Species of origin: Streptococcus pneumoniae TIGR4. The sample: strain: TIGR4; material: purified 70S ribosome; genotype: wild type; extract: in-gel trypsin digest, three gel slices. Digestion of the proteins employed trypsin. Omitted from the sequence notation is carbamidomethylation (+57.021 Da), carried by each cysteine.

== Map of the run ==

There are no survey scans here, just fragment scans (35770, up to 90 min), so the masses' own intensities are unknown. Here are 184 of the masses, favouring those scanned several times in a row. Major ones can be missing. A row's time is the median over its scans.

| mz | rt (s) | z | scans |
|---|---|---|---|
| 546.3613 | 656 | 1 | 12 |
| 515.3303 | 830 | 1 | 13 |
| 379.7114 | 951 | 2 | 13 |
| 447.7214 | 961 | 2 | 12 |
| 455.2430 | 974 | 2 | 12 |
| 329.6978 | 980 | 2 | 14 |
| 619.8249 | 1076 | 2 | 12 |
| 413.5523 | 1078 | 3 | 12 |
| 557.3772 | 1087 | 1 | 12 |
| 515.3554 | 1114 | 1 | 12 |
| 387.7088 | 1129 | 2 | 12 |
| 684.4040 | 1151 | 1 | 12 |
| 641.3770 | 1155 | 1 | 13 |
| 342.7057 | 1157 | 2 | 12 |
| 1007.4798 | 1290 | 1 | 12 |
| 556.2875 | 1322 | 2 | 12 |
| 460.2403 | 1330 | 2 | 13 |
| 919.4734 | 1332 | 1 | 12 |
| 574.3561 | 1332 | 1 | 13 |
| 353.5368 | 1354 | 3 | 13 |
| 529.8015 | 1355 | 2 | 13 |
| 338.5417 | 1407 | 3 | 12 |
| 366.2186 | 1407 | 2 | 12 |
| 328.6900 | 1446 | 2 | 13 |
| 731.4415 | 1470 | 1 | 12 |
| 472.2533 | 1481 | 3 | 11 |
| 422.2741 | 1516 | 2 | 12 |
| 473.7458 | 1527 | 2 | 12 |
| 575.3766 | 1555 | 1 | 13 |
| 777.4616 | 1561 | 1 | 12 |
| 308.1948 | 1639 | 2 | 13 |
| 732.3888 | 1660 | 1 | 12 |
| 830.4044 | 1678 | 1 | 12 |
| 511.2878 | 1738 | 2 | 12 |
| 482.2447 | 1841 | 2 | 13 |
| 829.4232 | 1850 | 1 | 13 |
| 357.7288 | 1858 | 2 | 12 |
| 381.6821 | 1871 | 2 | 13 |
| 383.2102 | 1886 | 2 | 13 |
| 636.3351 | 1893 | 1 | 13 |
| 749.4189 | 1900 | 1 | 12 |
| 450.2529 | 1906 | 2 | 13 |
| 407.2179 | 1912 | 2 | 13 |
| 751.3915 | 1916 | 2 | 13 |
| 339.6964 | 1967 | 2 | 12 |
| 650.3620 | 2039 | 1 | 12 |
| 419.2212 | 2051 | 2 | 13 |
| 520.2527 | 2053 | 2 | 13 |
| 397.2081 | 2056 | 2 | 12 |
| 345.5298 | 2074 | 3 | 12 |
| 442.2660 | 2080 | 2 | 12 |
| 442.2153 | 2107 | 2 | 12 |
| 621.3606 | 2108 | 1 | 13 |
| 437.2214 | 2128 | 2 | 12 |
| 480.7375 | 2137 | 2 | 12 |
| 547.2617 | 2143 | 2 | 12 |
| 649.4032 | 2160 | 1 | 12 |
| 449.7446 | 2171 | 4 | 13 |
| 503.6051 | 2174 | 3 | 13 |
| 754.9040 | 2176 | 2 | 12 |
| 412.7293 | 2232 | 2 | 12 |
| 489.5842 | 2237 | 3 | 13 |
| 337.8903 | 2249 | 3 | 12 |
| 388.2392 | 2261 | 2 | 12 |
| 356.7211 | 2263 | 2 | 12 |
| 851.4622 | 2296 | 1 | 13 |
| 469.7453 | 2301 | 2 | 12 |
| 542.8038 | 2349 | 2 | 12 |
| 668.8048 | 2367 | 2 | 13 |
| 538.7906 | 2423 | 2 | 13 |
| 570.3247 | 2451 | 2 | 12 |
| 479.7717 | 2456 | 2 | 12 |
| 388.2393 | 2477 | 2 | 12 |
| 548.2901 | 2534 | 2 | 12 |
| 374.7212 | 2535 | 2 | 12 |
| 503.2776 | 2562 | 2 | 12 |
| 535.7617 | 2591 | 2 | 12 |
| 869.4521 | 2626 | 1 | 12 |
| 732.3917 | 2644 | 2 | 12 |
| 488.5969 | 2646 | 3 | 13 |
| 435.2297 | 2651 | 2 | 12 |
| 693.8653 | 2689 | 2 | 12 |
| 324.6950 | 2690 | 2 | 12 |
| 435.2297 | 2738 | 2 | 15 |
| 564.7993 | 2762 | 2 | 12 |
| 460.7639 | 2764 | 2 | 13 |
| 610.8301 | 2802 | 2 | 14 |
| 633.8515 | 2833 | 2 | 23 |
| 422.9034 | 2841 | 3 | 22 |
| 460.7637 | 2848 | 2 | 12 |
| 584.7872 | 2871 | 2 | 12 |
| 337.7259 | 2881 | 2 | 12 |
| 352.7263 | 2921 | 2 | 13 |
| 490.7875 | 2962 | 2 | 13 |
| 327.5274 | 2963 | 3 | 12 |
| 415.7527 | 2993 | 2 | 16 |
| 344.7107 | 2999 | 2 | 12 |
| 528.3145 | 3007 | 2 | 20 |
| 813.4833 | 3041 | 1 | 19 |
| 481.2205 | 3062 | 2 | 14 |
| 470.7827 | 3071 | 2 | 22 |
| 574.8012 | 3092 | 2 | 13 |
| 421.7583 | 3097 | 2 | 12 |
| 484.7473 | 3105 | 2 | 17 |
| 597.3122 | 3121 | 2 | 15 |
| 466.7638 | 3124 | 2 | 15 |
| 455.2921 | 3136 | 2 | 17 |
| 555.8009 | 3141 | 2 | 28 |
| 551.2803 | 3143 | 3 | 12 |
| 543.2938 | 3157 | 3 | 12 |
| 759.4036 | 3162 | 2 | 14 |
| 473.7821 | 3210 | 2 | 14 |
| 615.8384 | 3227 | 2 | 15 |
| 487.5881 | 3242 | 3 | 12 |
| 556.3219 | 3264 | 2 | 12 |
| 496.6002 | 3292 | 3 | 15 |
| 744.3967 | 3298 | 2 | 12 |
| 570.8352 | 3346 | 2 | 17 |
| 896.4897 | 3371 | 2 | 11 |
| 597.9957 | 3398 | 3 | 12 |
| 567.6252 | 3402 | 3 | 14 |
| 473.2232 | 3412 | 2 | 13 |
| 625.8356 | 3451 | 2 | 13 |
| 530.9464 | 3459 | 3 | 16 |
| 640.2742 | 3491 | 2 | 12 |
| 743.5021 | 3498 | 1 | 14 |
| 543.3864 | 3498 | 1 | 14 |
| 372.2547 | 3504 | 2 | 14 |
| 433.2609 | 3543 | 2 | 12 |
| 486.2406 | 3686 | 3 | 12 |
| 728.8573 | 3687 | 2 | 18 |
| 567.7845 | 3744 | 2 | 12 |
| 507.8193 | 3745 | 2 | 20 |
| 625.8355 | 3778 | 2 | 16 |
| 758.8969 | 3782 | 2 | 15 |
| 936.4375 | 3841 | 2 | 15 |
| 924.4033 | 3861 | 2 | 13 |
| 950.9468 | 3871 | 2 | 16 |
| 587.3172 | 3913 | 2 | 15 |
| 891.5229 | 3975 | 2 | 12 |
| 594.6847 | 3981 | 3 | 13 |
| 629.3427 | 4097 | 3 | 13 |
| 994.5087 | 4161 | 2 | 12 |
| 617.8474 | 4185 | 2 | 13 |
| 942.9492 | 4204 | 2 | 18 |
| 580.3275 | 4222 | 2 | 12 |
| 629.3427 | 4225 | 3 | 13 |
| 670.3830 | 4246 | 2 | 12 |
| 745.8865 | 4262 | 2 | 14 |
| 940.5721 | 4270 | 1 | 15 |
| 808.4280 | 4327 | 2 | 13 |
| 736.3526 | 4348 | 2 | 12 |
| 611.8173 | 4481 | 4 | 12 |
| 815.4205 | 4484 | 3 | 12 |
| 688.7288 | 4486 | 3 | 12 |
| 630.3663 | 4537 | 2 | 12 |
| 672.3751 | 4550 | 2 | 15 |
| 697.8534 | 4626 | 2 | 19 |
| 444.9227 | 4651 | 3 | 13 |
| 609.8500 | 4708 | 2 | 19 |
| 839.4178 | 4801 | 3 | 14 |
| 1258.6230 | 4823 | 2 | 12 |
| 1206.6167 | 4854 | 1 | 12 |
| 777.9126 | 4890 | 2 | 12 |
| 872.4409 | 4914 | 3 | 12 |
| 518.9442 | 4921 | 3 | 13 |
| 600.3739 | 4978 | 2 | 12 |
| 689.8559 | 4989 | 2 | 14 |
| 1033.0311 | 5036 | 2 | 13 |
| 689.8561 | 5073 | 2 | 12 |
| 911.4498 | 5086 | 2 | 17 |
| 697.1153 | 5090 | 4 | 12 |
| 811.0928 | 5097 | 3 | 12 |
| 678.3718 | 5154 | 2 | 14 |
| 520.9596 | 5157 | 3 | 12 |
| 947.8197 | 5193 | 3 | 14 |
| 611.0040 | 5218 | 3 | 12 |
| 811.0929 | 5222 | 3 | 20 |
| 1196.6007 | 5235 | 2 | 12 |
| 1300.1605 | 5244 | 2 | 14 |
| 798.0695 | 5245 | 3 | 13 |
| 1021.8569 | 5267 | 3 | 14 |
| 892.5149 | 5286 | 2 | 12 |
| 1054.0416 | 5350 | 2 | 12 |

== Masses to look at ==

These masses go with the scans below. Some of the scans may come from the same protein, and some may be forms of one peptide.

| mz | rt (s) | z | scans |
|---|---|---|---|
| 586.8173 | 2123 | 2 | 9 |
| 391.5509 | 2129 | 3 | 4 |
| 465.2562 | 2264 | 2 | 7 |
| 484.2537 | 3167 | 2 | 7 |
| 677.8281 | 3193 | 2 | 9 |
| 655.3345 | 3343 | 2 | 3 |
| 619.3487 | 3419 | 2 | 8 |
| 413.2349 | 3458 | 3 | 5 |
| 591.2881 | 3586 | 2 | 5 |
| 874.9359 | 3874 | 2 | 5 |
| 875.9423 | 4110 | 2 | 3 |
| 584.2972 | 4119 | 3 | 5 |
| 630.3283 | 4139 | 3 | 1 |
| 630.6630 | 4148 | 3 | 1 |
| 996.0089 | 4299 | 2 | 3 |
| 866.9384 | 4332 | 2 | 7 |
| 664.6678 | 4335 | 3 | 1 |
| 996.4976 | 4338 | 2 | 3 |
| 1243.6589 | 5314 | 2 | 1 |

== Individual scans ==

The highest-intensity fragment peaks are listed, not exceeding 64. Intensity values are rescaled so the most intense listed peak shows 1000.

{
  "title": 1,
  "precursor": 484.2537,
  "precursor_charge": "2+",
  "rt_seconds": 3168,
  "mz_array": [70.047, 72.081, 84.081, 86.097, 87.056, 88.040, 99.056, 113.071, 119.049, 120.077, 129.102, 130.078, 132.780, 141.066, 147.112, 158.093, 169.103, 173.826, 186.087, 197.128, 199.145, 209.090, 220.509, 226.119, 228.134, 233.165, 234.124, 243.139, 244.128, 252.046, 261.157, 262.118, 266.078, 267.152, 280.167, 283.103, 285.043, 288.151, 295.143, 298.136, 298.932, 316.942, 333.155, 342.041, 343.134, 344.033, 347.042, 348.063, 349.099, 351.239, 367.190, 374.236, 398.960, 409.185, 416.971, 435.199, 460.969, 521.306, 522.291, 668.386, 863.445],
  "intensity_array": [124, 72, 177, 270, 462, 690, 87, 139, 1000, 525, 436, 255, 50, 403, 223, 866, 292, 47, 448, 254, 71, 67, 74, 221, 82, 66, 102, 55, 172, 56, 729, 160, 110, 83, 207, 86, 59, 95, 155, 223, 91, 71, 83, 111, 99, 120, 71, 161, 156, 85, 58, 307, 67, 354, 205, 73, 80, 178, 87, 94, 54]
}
Labelled peaks: 84.081 is Imm-K-NH3; 86.097 is Imm-L/I; 87.056 is a1+; 129.102 is y1-H2O+; 147.112 is y1+; 158.093 is a2+; 186.087 is b2+; 244.128 is y2-NH3+; 261.157 is y2+; 283.103 is b3-NH3+; 333.155 is int. ANF; 374.236 is y3+; 409.185 is int. NFF; 521.306 is y4+; 668.386 is y5+
First choice: NANFFINK (99%)
Protein: Oligopeptide transport ATP-binding protein AmiF (amiF, P18766)

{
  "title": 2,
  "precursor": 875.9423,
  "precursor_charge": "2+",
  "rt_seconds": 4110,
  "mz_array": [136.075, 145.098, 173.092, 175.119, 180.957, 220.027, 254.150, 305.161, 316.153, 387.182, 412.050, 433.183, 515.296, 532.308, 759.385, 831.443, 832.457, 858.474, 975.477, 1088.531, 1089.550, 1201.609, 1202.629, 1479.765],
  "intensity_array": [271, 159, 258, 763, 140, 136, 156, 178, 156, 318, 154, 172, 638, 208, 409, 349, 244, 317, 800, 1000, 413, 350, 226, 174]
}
Labelled peaks: 136.075 is Imm-Y; 145.098 is a2+; 173.092 is b2+; 175.119 is y1+; 254.150 is b3-H2O+; 387.182 is b4+; 759.385 is y6+; 975.477 is y8+; 1088.531 is y9+; 1201.609 is y10+
First choice: ATVDYIISEGLYNHR (99%)
Protein: Oligopeptide transport ATP-binding protein AmiF (amiF, P18766)

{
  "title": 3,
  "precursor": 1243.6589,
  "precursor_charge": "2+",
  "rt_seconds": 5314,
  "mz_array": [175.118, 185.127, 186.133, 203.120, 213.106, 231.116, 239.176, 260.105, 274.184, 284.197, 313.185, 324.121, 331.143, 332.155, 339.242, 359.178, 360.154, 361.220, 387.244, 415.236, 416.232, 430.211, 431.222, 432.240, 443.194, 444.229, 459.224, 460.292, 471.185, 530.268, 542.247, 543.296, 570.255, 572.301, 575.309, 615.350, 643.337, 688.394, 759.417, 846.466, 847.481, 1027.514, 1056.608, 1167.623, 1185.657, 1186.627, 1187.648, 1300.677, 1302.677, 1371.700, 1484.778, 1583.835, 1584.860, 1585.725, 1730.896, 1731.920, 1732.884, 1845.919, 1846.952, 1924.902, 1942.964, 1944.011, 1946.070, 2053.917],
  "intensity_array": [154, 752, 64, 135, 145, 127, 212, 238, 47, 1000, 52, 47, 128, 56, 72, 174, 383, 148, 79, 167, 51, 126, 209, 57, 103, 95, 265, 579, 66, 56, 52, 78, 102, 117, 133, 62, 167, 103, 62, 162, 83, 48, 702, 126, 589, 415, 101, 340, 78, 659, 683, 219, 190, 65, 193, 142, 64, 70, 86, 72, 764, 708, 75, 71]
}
Labelled peaks: 175.118 is y1+; 185.127 is b2+; 186.133 is b2+ isotope; 203.120 is int. VM-CO; 231.116 is int. VM; 260.105 is int. MQ; 274.184 is y2+; 284.197 is b3+; 360.154 is int. PDF; 361.220 is y3+; 415.236 is b4+; 459.224 is int. PDFV; 460.292 is y4+; 543.296 is b5+; 572.301 is int. PDFVI; 575.309 is y5+; 688.394 is y6+; 846.466 is y8+; 1027.514 is y19-NH3++; 1056.608 is y10+; 1167.623 is b11-H2O+; 1185.657 is b11+; 1300.677 is b12+; 1371.700 is y13+; 1484.778 is y14+; 1583.835 is y15+
First choice: ALVMQPDFVIADEPISALDVSVR as its M+1 isotope (99%)
Protein: Oligopeptide transport ATP-binding protein AmiF (amiF, P18766)

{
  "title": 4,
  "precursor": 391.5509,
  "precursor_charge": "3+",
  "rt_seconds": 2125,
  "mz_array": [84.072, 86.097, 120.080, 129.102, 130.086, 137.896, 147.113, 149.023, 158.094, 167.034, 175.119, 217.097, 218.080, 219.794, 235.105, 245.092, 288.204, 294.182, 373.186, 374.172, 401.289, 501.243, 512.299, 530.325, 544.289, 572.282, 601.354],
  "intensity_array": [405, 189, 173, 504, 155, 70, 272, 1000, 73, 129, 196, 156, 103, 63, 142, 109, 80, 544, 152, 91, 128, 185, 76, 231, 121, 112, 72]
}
Labelled peaks: 86.097 is Imm-L/I; 158.094 is y1-NH3+; 175.119 is y1+; 288.204 is y2+; 373.186 is b3+; 401.289 is y3+; 501.243 is b4+; 530.325 is y4+; 544.289 is a5+; 572.282 is b5+
First choice: SREQAAELIR (99%)
Protein: Oligopeptide transport ATP-binding protein AmiF (amiF, P18766)

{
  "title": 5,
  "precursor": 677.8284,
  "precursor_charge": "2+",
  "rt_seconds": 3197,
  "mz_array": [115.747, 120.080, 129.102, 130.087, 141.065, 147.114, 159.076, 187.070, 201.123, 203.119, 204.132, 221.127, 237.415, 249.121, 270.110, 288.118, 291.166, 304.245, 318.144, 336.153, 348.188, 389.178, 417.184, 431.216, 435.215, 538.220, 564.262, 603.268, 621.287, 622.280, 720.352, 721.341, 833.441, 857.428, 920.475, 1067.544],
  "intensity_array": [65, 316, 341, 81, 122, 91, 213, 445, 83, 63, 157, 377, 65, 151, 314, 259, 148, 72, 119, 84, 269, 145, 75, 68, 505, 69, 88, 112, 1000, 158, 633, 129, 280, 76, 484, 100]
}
Labelled peaks: 120.080 is Imm-F; 129.102 is y1-H2O+; 130.087 is y1-NH3+; 147.114 is y1+; 159.076 is a2+; 187.070 is b2+; 201.123 is int. SL; 204.132 is y2+; 221.127 is int. TF-CO; 249.121 is int. TF; 270.110 is b3-H2O+; 288.118 is b3+; 291.166 is y3+; 318.144 is int. TFS-H2O; 336.153 is int. TFS; 348.188 is y4+; 417.184 is b4-H2O+; 435.215 is y5+; 564.262 is y6+; 603.268 is y7-H2O+; 621.287 is y7+; 720.352 is y8+; 833.441 is y9+; 920.475 is y10+; 1067.544 is y11+
First choice: GETFSLVGESGSGK (99%)
Protein: Oligopeptide transport ATP-binding protein AmiF (amiF, P18766)

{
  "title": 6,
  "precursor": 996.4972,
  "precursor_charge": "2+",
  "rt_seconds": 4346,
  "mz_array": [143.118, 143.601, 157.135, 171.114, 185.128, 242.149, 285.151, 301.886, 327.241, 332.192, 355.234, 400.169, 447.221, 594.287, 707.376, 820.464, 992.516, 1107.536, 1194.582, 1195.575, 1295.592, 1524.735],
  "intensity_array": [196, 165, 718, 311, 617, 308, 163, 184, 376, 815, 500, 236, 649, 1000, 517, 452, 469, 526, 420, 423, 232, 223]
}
Labelled peaks: 143.118 is int. IG-CO; 157.135 is a2+; 171.114 is int. IG; 185.128 is b2+; 327.241 is a4+; 332.192 is y3+; 355.234 is b4+; 447.221 is y4+; 594.287 is y5+; 707.376 is y6+; 820.464 is y7+; 992.516 is y9+; 1107.536 is y10+; 1194.582 is y11+; 1195.575 is y11+ isotope; 1295.592 is y12+
First choice: AIIGLNDTSN(deam)GDIIFDGQK (98%)
Protein: Oligopeptide transport ATP-binding protein AmiF (amiF, P18766)

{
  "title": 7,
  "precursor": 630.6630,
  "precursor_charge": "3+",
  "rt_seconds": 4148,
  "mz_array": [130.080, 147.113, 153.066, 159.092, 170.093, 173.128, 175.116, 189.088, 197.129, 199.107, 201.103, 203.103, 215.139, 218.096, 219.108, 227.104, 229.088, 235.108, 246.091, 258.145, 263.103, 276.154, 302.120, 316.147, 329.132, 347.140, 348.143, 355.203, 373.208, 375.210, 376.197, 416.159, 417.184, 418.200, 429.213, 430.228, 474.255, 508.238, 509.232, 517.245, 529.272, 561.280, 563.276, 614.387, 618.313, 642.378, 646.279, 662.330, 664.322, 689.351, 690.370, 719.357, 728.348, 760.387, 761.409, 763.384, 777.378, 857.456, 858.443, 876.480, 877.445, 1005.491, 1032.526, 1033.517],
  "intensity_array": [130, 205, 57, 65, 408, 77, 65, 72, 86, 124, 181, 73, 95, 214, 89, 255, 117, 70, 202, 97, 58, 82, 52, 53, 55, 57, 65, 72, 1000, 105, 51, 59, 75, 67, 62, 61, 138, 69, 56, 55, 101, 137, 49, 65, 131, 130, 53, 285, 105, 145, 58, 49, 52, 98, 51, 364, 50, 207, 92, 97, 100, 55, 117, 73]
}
Labelled peaks: 175.116 is y1+; 418.200 is y3+; 618.313 is y5+; 642.378 is b5+; 689.351 is y6+; 760.387 is y7+; 857.456 is y8+; 1032.526 is b8+
First choice: RIQMIFQDPAASLNER as its M+1 isotope (85%)
Protein: Oligopeptide transport ATP-binding protein AmiF (amiF, P18766)

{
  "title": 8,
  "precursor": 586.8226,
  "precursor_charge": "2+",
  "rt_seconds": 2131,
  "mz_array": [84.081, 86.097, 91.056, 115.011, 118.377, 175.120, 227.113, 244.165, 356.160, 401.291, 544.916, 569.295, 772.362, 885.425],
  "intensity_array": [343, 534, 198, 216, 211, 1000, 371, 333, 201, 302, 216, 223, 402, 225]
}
Labelled peaks: 86.097 is Imm-L/I; 175.120 is y1+; 227.113 is b2-NH3+; 356.160 is b3-NH3+; 401.291 is y3+; 772.362 is b7+; 885.425 is b8+
First choice: SREQAAELIR (90%)
Protein: Oligopeptide transport ATP-binding protein AmiF (amiF, P18766)

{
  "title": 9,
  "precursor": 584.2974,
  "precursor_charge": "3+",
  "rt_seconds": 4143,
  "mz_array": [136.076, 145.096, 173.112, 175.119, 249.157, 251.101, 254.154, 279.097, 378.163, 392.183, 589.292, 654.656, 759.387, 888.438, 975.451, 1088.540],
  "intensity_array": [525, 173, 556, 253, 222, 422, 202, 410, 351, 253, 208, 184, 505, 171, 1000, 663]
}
The same neutral mass as scan 2, at another charge. Shared peaks include scan 2's y1+, y6+ and y9+.
Labelled peaks: 136.076 is Imm-Y; 145.096 is a2+; 175.119 is y1+; 251.101 is int. DY-CO; 254.154 is b3-H2O+; 279.097 is int. DY; 378.163 is int. VDY; 392.183 is int. DYI; 589.292 is y4+; 759.387 is y6+; 888.438 is y7+; 975.451 is y8+; 1088.540 is y9+
First choice: ATVDYIISEGLYNHR (90%)
Protein: Oligopeptide transport ATP-binding protein AmiF (amiF, P18766)

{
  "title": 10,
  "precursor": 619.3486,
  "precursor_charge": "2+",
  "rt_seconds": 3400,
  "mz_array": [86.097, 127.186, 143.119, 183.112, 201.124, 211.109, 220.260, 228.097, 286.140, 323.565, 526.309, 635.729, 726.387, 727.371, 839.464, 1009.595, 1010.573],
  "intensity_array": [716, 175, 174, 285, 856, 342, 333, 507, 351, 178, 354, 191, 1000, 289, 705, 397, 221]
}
Labelled peaks: 86.097 is Imm-L/I; 201.124 is a2+; 211.109 is b2-H2O+; 286.140 is b3+; 526.309 is y4+; 726.387 is y6+
First choice: EVGLLAEHLTR (99%)
Protein: Oligopeptide transport ATP-binding protein AmiF (amiF, P18766)

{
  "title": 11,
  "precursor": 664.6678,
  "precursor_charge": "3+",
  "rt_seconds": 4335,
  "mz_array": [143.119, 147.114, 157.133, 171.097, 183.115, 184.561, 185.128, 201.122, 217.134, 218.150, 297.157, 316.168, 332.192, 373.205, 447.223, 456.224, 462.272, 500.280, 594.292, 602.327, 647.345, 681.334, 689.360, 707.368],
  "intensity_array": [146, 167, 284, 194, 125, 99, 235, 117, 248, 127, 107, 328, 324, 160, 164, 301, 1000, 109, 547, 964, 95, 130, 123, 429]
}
The same neutral mass as scan 6, at another charge and at about the same time. Recurring here: that scan's b2+, y3+, y4+, y5+ and y6+.
Labelled peaks: 147.114 is y1+; 157.133 is a2+; 185.128 is b2+; 332.192 is y3+; 447.223 is y4+; 594.292 is y5+; 689.360 is y6-H2O+; 707.368 is y6+
First choice: AIIGLNDTSN(deam)GDIIFDGQK (75%); else AIIGLN(deam)DTSNGDIIFDGQK (15%)
Protein: Oligopeptide transport ATP-binding protein AmiF (amiF, P18766)

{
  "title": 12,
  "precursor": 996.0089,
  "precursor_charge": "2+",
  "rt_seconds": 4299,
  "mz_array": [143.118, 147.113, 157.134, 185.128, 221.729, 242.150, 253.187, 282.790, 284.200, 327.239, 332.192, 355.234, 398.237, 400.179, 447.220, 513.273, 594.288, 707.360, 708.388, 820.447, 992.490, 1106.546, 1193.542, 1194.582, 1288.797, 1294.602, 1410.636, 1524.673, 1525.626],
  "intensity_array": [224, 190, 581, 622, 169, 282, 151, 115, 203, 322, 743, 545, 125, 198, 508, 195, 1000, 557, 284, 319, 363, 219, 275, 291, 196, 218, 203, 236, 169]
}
Compared with scan 6, this peptide measures about 0.98 Da lighter. The peaks in common include that scan's b2+, b4+, y3+, y4+, y5+, y6+ and y7+. Moved by the same mass: that scan's y10+ to 1106.546, y12+ to 1294.602.
Labelled peaks: 147.113 is y1+; 157.134 is a2+; 185.128 is b2+; 327.239 is a4+; 332.192 is y3+; 355.234 is b4+; 398.237 is int. IGLN; 400.179 is int. GLND; 447.220 is y4+; 594.288 is y5+; 707.360 is y6+; 820.447 is y7+; 992.490 is y9+; 1106.546 is y10+; 1294.602 is y12+
First choice: AIIGLNDTSNGDIIFDGQK (99%)
Protein: Oligopeptide transport ATP-binding protein AmiF (amiF, P18766)

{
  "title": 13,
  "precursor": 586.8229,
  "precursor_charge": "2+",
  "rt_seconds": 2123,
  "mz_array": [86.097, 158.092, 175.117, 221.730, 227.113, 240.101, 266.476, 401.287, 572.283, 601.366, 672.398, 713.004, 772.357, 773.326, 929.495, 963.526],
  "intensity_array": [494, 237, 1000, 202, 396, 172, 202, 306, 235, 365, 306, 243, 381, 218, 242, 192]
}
Same neutral mass as scan 4, in a different charge state and at about the same time. Recurring here: scan 4's b5+, y1+ and y3+.
Labelled peaks: 86.097 is Imm-L/I; 158.092 is y1-NH3+; 175.117 is y1+; 227.113 is b2-NH3+; 401.287 is y3+; 572.283 is b5+; 601.366 is y5+; 672.398 is y6+; 772.357 is b7+; 929.495 is y8+
First choice: SREQAAELIR (99%)
Protein: Oligopeptide transport ATP-binding protein AmiF (amiF, P18766)

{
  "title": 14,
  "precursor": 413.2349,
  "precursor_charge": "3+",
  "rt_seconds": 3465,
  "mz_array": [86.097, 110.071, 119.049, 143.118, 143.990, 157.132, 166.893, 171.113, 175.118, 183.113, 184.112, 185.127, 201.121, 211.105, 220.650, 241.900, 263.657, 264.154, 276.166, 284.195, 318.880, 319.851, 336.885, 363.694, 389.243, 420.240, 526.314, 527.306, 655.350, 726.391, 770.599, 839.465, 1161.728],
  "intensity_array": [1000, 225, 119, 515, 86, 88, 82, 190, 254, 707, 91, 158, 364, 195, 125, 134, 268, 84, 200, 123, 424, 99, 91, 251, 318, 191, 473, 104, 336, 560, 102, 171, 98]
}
Labelled peaks: 86.097 is Imm-L/I; 110.071 is Imm-H; 143.118 is int. GL-CO; 157.132 is int. LA-CO; 171.113 is int. GL; 175.118 is y1+; 185.127 is int. LA; 201.121 is a2+; 211.105 is b2-H2O+; 263.657 is y4++; 276.166 is y2+; 284.195 is int. GLL; 363.694 is y6++; 420.240 is y7++; 526.314 is y4+; 655.350 is y5+; 726.391 is y6+; 839.465 is y7+
First choice: EVGLLAEHLTR (99%)
Protein: Oligopeptide transport ATP-binding protein AmiF (amiF, P18766)

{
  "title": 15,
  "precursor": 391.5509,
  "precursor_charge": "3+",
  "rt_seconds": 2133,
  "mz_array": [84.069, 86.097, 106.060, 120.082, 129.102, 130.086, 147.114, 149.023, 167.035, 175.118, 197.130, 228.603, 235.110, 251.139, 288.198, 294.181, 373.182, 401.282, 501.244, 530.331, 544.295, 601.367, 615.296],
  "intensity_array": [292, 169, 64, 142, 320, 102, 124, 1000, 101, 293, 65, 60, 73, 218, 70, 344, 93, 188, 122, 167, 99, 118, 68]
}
Same precursor as scan 4 and at about the same time. Recurring here: scan 4's b3+, b4+, y1+, y2+, y3+ and y4+.
Labelled peaks: 86.097 is Imm-L/I; 175.118 is y1+; 288.198 is y2+; 373.182 is b3+; 401.282 is y3+; 501.244 is b4+; 530.331 is y4+; 601.367 is y5+
First choice: SREQAAELIR (99%)
Protein: Oligopeptide transport ATP-binding protein AmiF (amiF, P18766)

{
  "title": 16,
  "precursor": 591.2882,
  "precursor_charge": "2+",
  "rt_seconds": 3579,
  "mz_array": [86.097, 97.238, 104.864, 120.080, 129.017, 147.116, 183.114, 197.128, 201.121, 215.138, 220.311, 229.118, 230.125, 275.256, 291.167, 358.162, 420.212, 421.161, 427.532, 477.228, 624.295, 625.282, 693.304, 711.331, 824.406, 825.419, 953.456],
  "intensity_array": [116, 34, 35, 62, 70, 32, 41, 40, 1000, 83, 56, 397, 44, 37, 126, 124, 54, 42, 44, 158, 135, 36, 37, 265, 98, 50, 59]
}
Labelled peaks: 86.097 is Imm-L/I; 120.080 is Imm-F; 147.116 is y1+; 201.121 is a2+; 229.118 is b2+; 291.167 is y3+; 358.162 is b3+; 420.212 is y4+; 477.228 is y5+; 624.295 is y6+; 711.331 is y7+; 824.406 is y8+; 953.456 is y9+
First choice: DLEISFGEGSK (99%)
Protein: Oligopeptide transport ATP-binding protein AmiF (amiF, P18766)

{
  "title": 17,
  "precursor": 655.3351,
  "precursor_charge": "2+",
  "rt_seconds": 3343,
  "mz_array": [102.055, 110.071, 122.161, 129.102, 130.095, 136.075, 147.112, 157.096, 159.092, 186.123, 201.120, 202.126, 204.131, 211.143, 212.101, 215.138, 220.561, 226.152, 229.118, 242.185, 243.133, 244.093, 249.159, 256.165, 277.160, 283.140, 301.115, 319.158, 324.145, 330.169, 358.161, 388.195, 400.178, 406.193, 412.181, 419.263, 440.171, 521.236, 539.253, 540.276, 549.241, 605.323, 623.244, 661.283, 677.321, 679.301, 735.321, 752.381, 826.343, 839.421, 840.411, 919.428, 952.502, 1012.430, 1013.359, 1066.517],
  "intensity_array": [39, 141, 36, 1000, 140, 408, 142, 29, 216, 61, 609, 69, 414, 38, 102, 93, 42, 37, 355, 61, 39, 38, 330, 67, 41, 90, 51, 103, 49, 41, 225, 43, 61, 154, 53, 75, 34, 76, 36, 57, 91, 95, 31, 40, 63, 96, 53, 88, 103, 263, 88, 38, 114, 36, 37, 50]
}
Against scan 16, this peptide measures about 128.09 Da heavier. The peaks in common include that scan's b2+, b3+ and y1+. Moved by the same mass: that scan's y3+ to 419.263 (y4+ here), y5+ to 605.323 (y6+ here), y6+ to 752.381 (y7+ here), y7+ to 839.421 (y8+ here), y8+ to 952.502 (y9+ here).
Labelled peaks: 102.055 is Imm-E; 129.102 is y1-H2O+; 147.112 is y1+; 201.120 is a2+; 229.118 is b2+; 244.093 is int. GEG; 330.169 is a3+; 358.161 is b3+; 419.263 is y4+; 540.276 is b5-H2O+; 605.323 is y6+; 752.381 is y7+; 839.421 is y8+; 952.502 is y9+
First choice: DLEISFGEGSKK (99%)
Protein: Oligopeptide transport ATP-binding protein AmiF (amiF, P18766)

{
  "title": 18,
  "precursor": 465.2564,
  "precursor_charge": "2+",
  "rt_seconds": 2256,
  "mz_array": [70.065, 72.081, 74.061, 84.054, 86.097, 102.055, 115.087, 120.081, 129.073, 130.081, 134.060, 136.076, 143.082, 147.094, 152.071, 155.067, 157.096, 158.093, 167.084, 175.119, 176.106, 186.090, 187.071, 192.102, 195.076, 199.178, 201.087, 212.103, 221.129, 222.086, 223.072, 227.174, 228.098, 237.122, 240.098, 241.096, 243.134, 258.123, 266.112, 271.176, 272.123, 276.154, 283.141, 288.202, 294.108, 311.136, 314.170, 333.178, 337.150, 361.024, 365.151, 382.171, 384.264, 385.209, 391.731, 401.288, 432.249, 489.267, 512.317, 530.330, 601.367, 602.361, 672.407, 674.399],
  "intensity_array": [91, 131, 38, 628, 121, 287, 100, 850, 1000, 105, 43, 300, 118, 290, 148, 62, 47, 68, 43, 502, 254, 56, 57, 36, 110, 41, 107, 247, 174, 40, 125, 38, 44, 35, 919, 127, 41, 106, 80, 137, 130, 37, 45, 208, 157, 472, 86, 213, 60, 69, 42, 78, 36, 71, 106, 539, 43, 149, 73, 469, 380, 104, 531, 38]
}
Compared with scan 4, this peptide measures about 243.13 Da lighter. Shared peaks include scan 4's y1+, y2+, y3+ and y4+.
Labelled peaks: 86.097 is Imm-L/I; 102.055 is a1+; 115.087 is int. AA-CO; 143.082 is int. AA; 158.093 is y1-NH3+; 175.119 is y1+; 201.087 is int. AE; 227.174 is int. LI; 240.098 is b2-H2O+; 243.134 is int. EL; 271.176 is y2-NH3+; 272.123 is int. AAE; 288.202 is y2+; 311.136 is b3-H2O+; 314.170 is int. AEL; 382.171 is b4-H2O+; 384.264 is y3-NH3+; 385.209 is int. AAEL; 391.731 is y7-H2O++; 401.288 is y3+; 512.317 is y4-H2O+; 530.330 is y4+; 601.367 is y5+; 672.407 is y6+
First choice: EQAAELIR (99%)
Protein: Oligopeptide transport ATP-binding protein AmiF (amiF, P18766)

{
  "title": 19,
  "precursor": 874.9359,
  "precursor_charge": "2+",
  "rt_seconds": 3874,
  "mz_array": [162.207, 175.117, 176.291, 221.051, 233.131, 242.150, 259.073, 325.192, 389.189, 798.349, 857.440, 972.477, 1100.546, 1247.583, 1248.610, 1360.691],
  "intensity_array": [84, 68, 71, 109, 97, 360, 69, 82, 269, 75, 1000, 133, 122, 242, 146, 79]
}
Labelled peaks: 175.117 is y1+; 242.150 is b2+; 389.189 is b3+; 857.440 is y8+; 972.477 is y9+; 1100.546 is y10+; 1247.583 is y11+; 1360.691 is y12+
First choice: IQM(ox)IFQDPAASLNER (99%)
Protein: Oligopeptide transport ATP-binding protein AmiF (amiF, P18766)

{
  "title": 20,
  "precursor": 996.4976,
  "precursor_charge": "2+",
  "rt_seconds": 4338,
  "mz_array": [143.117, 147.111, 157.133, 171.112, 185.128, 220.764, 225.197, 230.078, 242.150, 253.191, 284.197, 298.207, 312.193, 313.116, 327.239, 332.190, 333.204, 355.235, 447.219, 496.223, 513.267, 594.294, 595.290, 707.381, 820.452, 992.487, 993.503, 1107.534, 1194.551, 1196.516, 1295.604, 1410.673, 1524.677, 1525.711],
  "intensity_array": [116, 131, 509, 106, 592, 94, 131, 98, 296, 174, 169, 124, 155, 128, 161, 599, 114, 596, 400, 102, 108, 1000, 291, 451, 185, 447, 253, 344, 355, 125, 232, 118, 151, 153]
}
Same precursor as scan 6 and at about the same time. Shared peaks include scan 6's b4+, y3+, y4+, y5+, y6+, y7+, y10+ and y12+.
Labelled peaks: 143.117 is int. IG-CO; 147.111 is y1+; 157.133 is a2+; 171.112 is int. IG; 185.128 is b2+; 230.078 is int. ND; 284.197 is int. IIG; 298.207 is b3+; 327.239 is a4+; 332.190 is y3+; 355.235 is b4+; 447.219 is y4+; 594.294 is y5+; 707.381 is y6+; 820.452 is y7+; 992.487 is y9+; 1107.534 is y10+; 1194.551 is y11+; 1295.604 is y12+; 1524.677 is y14+
First choice: AIIGLNDTSN(deam)GDIIFDGQK (99%)
Protein: Oligopeptide transport ATP-binding protein AmiF (amiF, P18766)

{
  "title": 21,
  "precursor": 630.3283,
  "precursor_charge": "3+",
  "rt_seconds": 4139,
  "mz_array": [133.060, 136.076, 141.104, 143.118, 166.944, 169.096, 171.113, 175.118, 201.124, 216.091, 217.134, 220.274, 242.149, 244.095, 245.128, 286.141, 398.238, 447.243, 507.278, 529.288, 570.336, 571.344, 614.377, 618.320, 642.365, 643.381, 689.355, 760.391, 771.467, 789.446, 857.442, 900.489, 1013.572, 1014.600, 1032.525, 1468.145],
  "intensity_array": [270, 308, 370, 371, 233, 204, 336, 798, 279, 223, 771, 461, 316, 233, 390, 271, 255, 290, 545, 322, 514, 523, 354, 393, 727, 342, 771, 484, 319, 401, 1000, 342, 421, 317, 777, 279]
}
Compared with scan 19, this peptide measures about 140.11 Da heavier. Recurring here: that scan's y1+ and y8+. Shifted by that mass: that scan's b3+ to 529.288 (b4+ here).
Labelled peaks: 175.118 is y1+; 529.288 is b4+; 618.320 is y5+; 689.355 is y6+; 760.391 is y7+; 789.446 is b6+; 857.442 is y8+; 1032.525 is b8+
First choice: RIQMIFQDPAASLNER (99%)
Protein: Oligopeptide transport ATP-binding protein AmiF (amiF, P18766)

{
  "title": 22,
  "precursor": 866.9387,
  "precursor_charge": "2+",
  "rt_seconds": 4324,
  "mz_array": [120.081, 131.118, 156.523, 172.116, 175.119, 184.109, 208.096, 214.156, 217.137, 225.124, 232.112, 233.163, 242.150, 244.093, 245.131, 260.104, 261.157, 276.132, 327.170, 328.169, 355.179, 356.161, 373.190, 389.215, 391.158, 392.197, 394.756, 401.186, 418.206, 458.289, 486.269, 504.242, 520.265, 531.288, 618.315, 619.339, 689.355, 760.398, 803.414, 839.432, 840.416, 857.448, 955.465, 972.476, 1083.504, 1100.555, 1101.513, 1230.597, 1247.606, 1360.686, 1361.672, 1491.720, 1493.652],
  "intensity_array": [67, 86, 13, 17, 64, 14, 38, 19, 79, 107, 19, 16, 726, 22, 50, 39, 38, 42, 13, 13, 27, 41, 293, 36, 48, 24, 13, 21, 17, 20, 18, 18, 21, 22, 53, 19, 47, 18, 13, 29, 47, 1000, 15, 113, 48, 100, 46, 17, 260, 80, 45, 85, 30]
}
Relative to scan 19, this peptide measures about 15.99 Da lighter. The peaks in common include that scan's b2+, y1+, y8+, y9+, y11+ and y12+. Moved by the same mass: scan 19's b3+ to 373.190.
Labelled peaks: 120.081 is Imm-F; 175.119 is y1+; 214.156 is a2+; 217.137 is int. MI-CO; 225.124 is b2-NH3+; 232.112 is int. QM-CO; 242.150 is b2+; 244.093 is int. QD; 245.131 is int. MI; 260.104 is int. QM; 276.132 is int. FQ; 355.179 is b3-H2O+; 356.161 is b3-NH3+; 373.190 is b3+; 389.215 is int. IFQ; 391.158 is int. FQD; 418.206 is y3+; 486.269 is b4+; 504.242 is int. IFQD; 531.288 is y4+; 618.315 is y5+; 689.355 is y6+; 760.398 is y7+; 839.432 is y8-H2O+; 840.416 is y8-NH3+; 857.448 is y8+; 955.465 is b8-H2O+; 972.476 is y9+; 1083.504 is y10-NH3+; 1247.606 is y11+; 1360.686 is y12+; 1491.720 is y13+
First choice: IQMIFQDPAASLNER (99%)
Protein: Oligopeptide transport ATP-binding protein AmiF (amiF, P18766)

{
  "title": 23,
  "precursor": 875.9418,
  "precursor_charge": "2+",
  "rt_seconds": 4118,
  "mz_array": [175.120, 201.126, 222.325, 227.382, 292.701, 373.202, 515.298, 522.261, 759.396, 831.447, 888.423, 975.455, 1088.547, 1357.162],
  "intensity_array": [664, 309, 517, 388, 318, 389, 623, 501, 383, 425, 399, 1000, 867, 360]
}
Same precursor as scan 2 and at about the same time. The peaks in common include scan 2's y1+, y6+ and y9+.
Labelled peaks: 175.120 is y1+; 759.396 is y6+; 888.423 is y7+; 975.455 is y8+; 1088.547 is y9+
First choice: ATVDYIISEGLYNHR (90%)
Protein: Oligopeptide transport ATP-binding protein AmiF (amiF, P18766)

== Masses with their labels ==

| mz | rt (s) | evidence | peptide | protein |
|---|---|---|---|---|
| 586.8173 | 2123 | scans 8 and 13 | SREQAAELIR | amiF |
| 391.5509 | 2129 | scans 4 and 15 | SREQAAELIR | amiF |
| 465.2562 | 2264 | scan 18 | EQAAELIR | amiF |
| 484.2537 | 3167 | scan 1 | NANFFINK | amiF |
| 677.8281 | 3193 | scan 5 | GETFSLVGESGSGK | amiF |
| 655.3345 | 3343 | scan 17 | DLEISFGEGSKK | amiF |
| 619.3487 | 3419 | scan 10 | EVGLLAEHLTR | amiF |
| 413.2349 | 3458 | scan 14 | EVGLLAEHLTR | amiF |
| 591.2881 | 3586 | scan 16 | DLEISFGEGSK | amiF |
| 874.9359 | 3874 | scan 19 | IQM(ox)IFQDPAASLNER | amiF |
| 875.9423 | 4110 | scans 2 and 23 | ATVDYIISEGLYNHR | amiF |
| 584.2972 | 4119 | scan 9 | ATVDYIISEGLYNHR | amiF |
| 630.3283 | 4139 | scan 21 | RIQMIFQDPAASLNER | amiF |
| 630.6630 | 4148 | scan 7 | RIQMIFQDPAASLNER as its M+1 isotope | amiF |
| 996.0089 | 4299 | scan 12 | AIIGLNDTSNGDIIFDGQK | amiF |
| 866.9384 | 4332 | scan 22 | IQMIFQDPAASLNER | amiF |
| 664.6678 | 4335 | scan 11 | AIIGLNDTSN(deam)GDIIFDGQK (uncertain) | amiF |
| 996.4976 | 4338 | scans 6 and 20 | AIIGLNDTSN(deam)GDIIFDGQK | amiF |
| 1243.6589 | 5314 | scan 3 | ALVMQPDFVIADEPISALDVSVR as its M+1 isotope | amiF |

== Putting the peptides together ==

- Scans 1, 2, 3, 4, 5, 6, 7, 8, 9, 10, 11, 12, 13, 14, 15, 16, 17, 18, 19, 20, 21, 22 and 23: 12 peptides of Oligopeptide transport ATP-binding protein AmiF (amiF, P18766). These scans cover residues 10-21, 27-48, 54-72, 78-118, 136-146 and 164-186 of its 308 residues.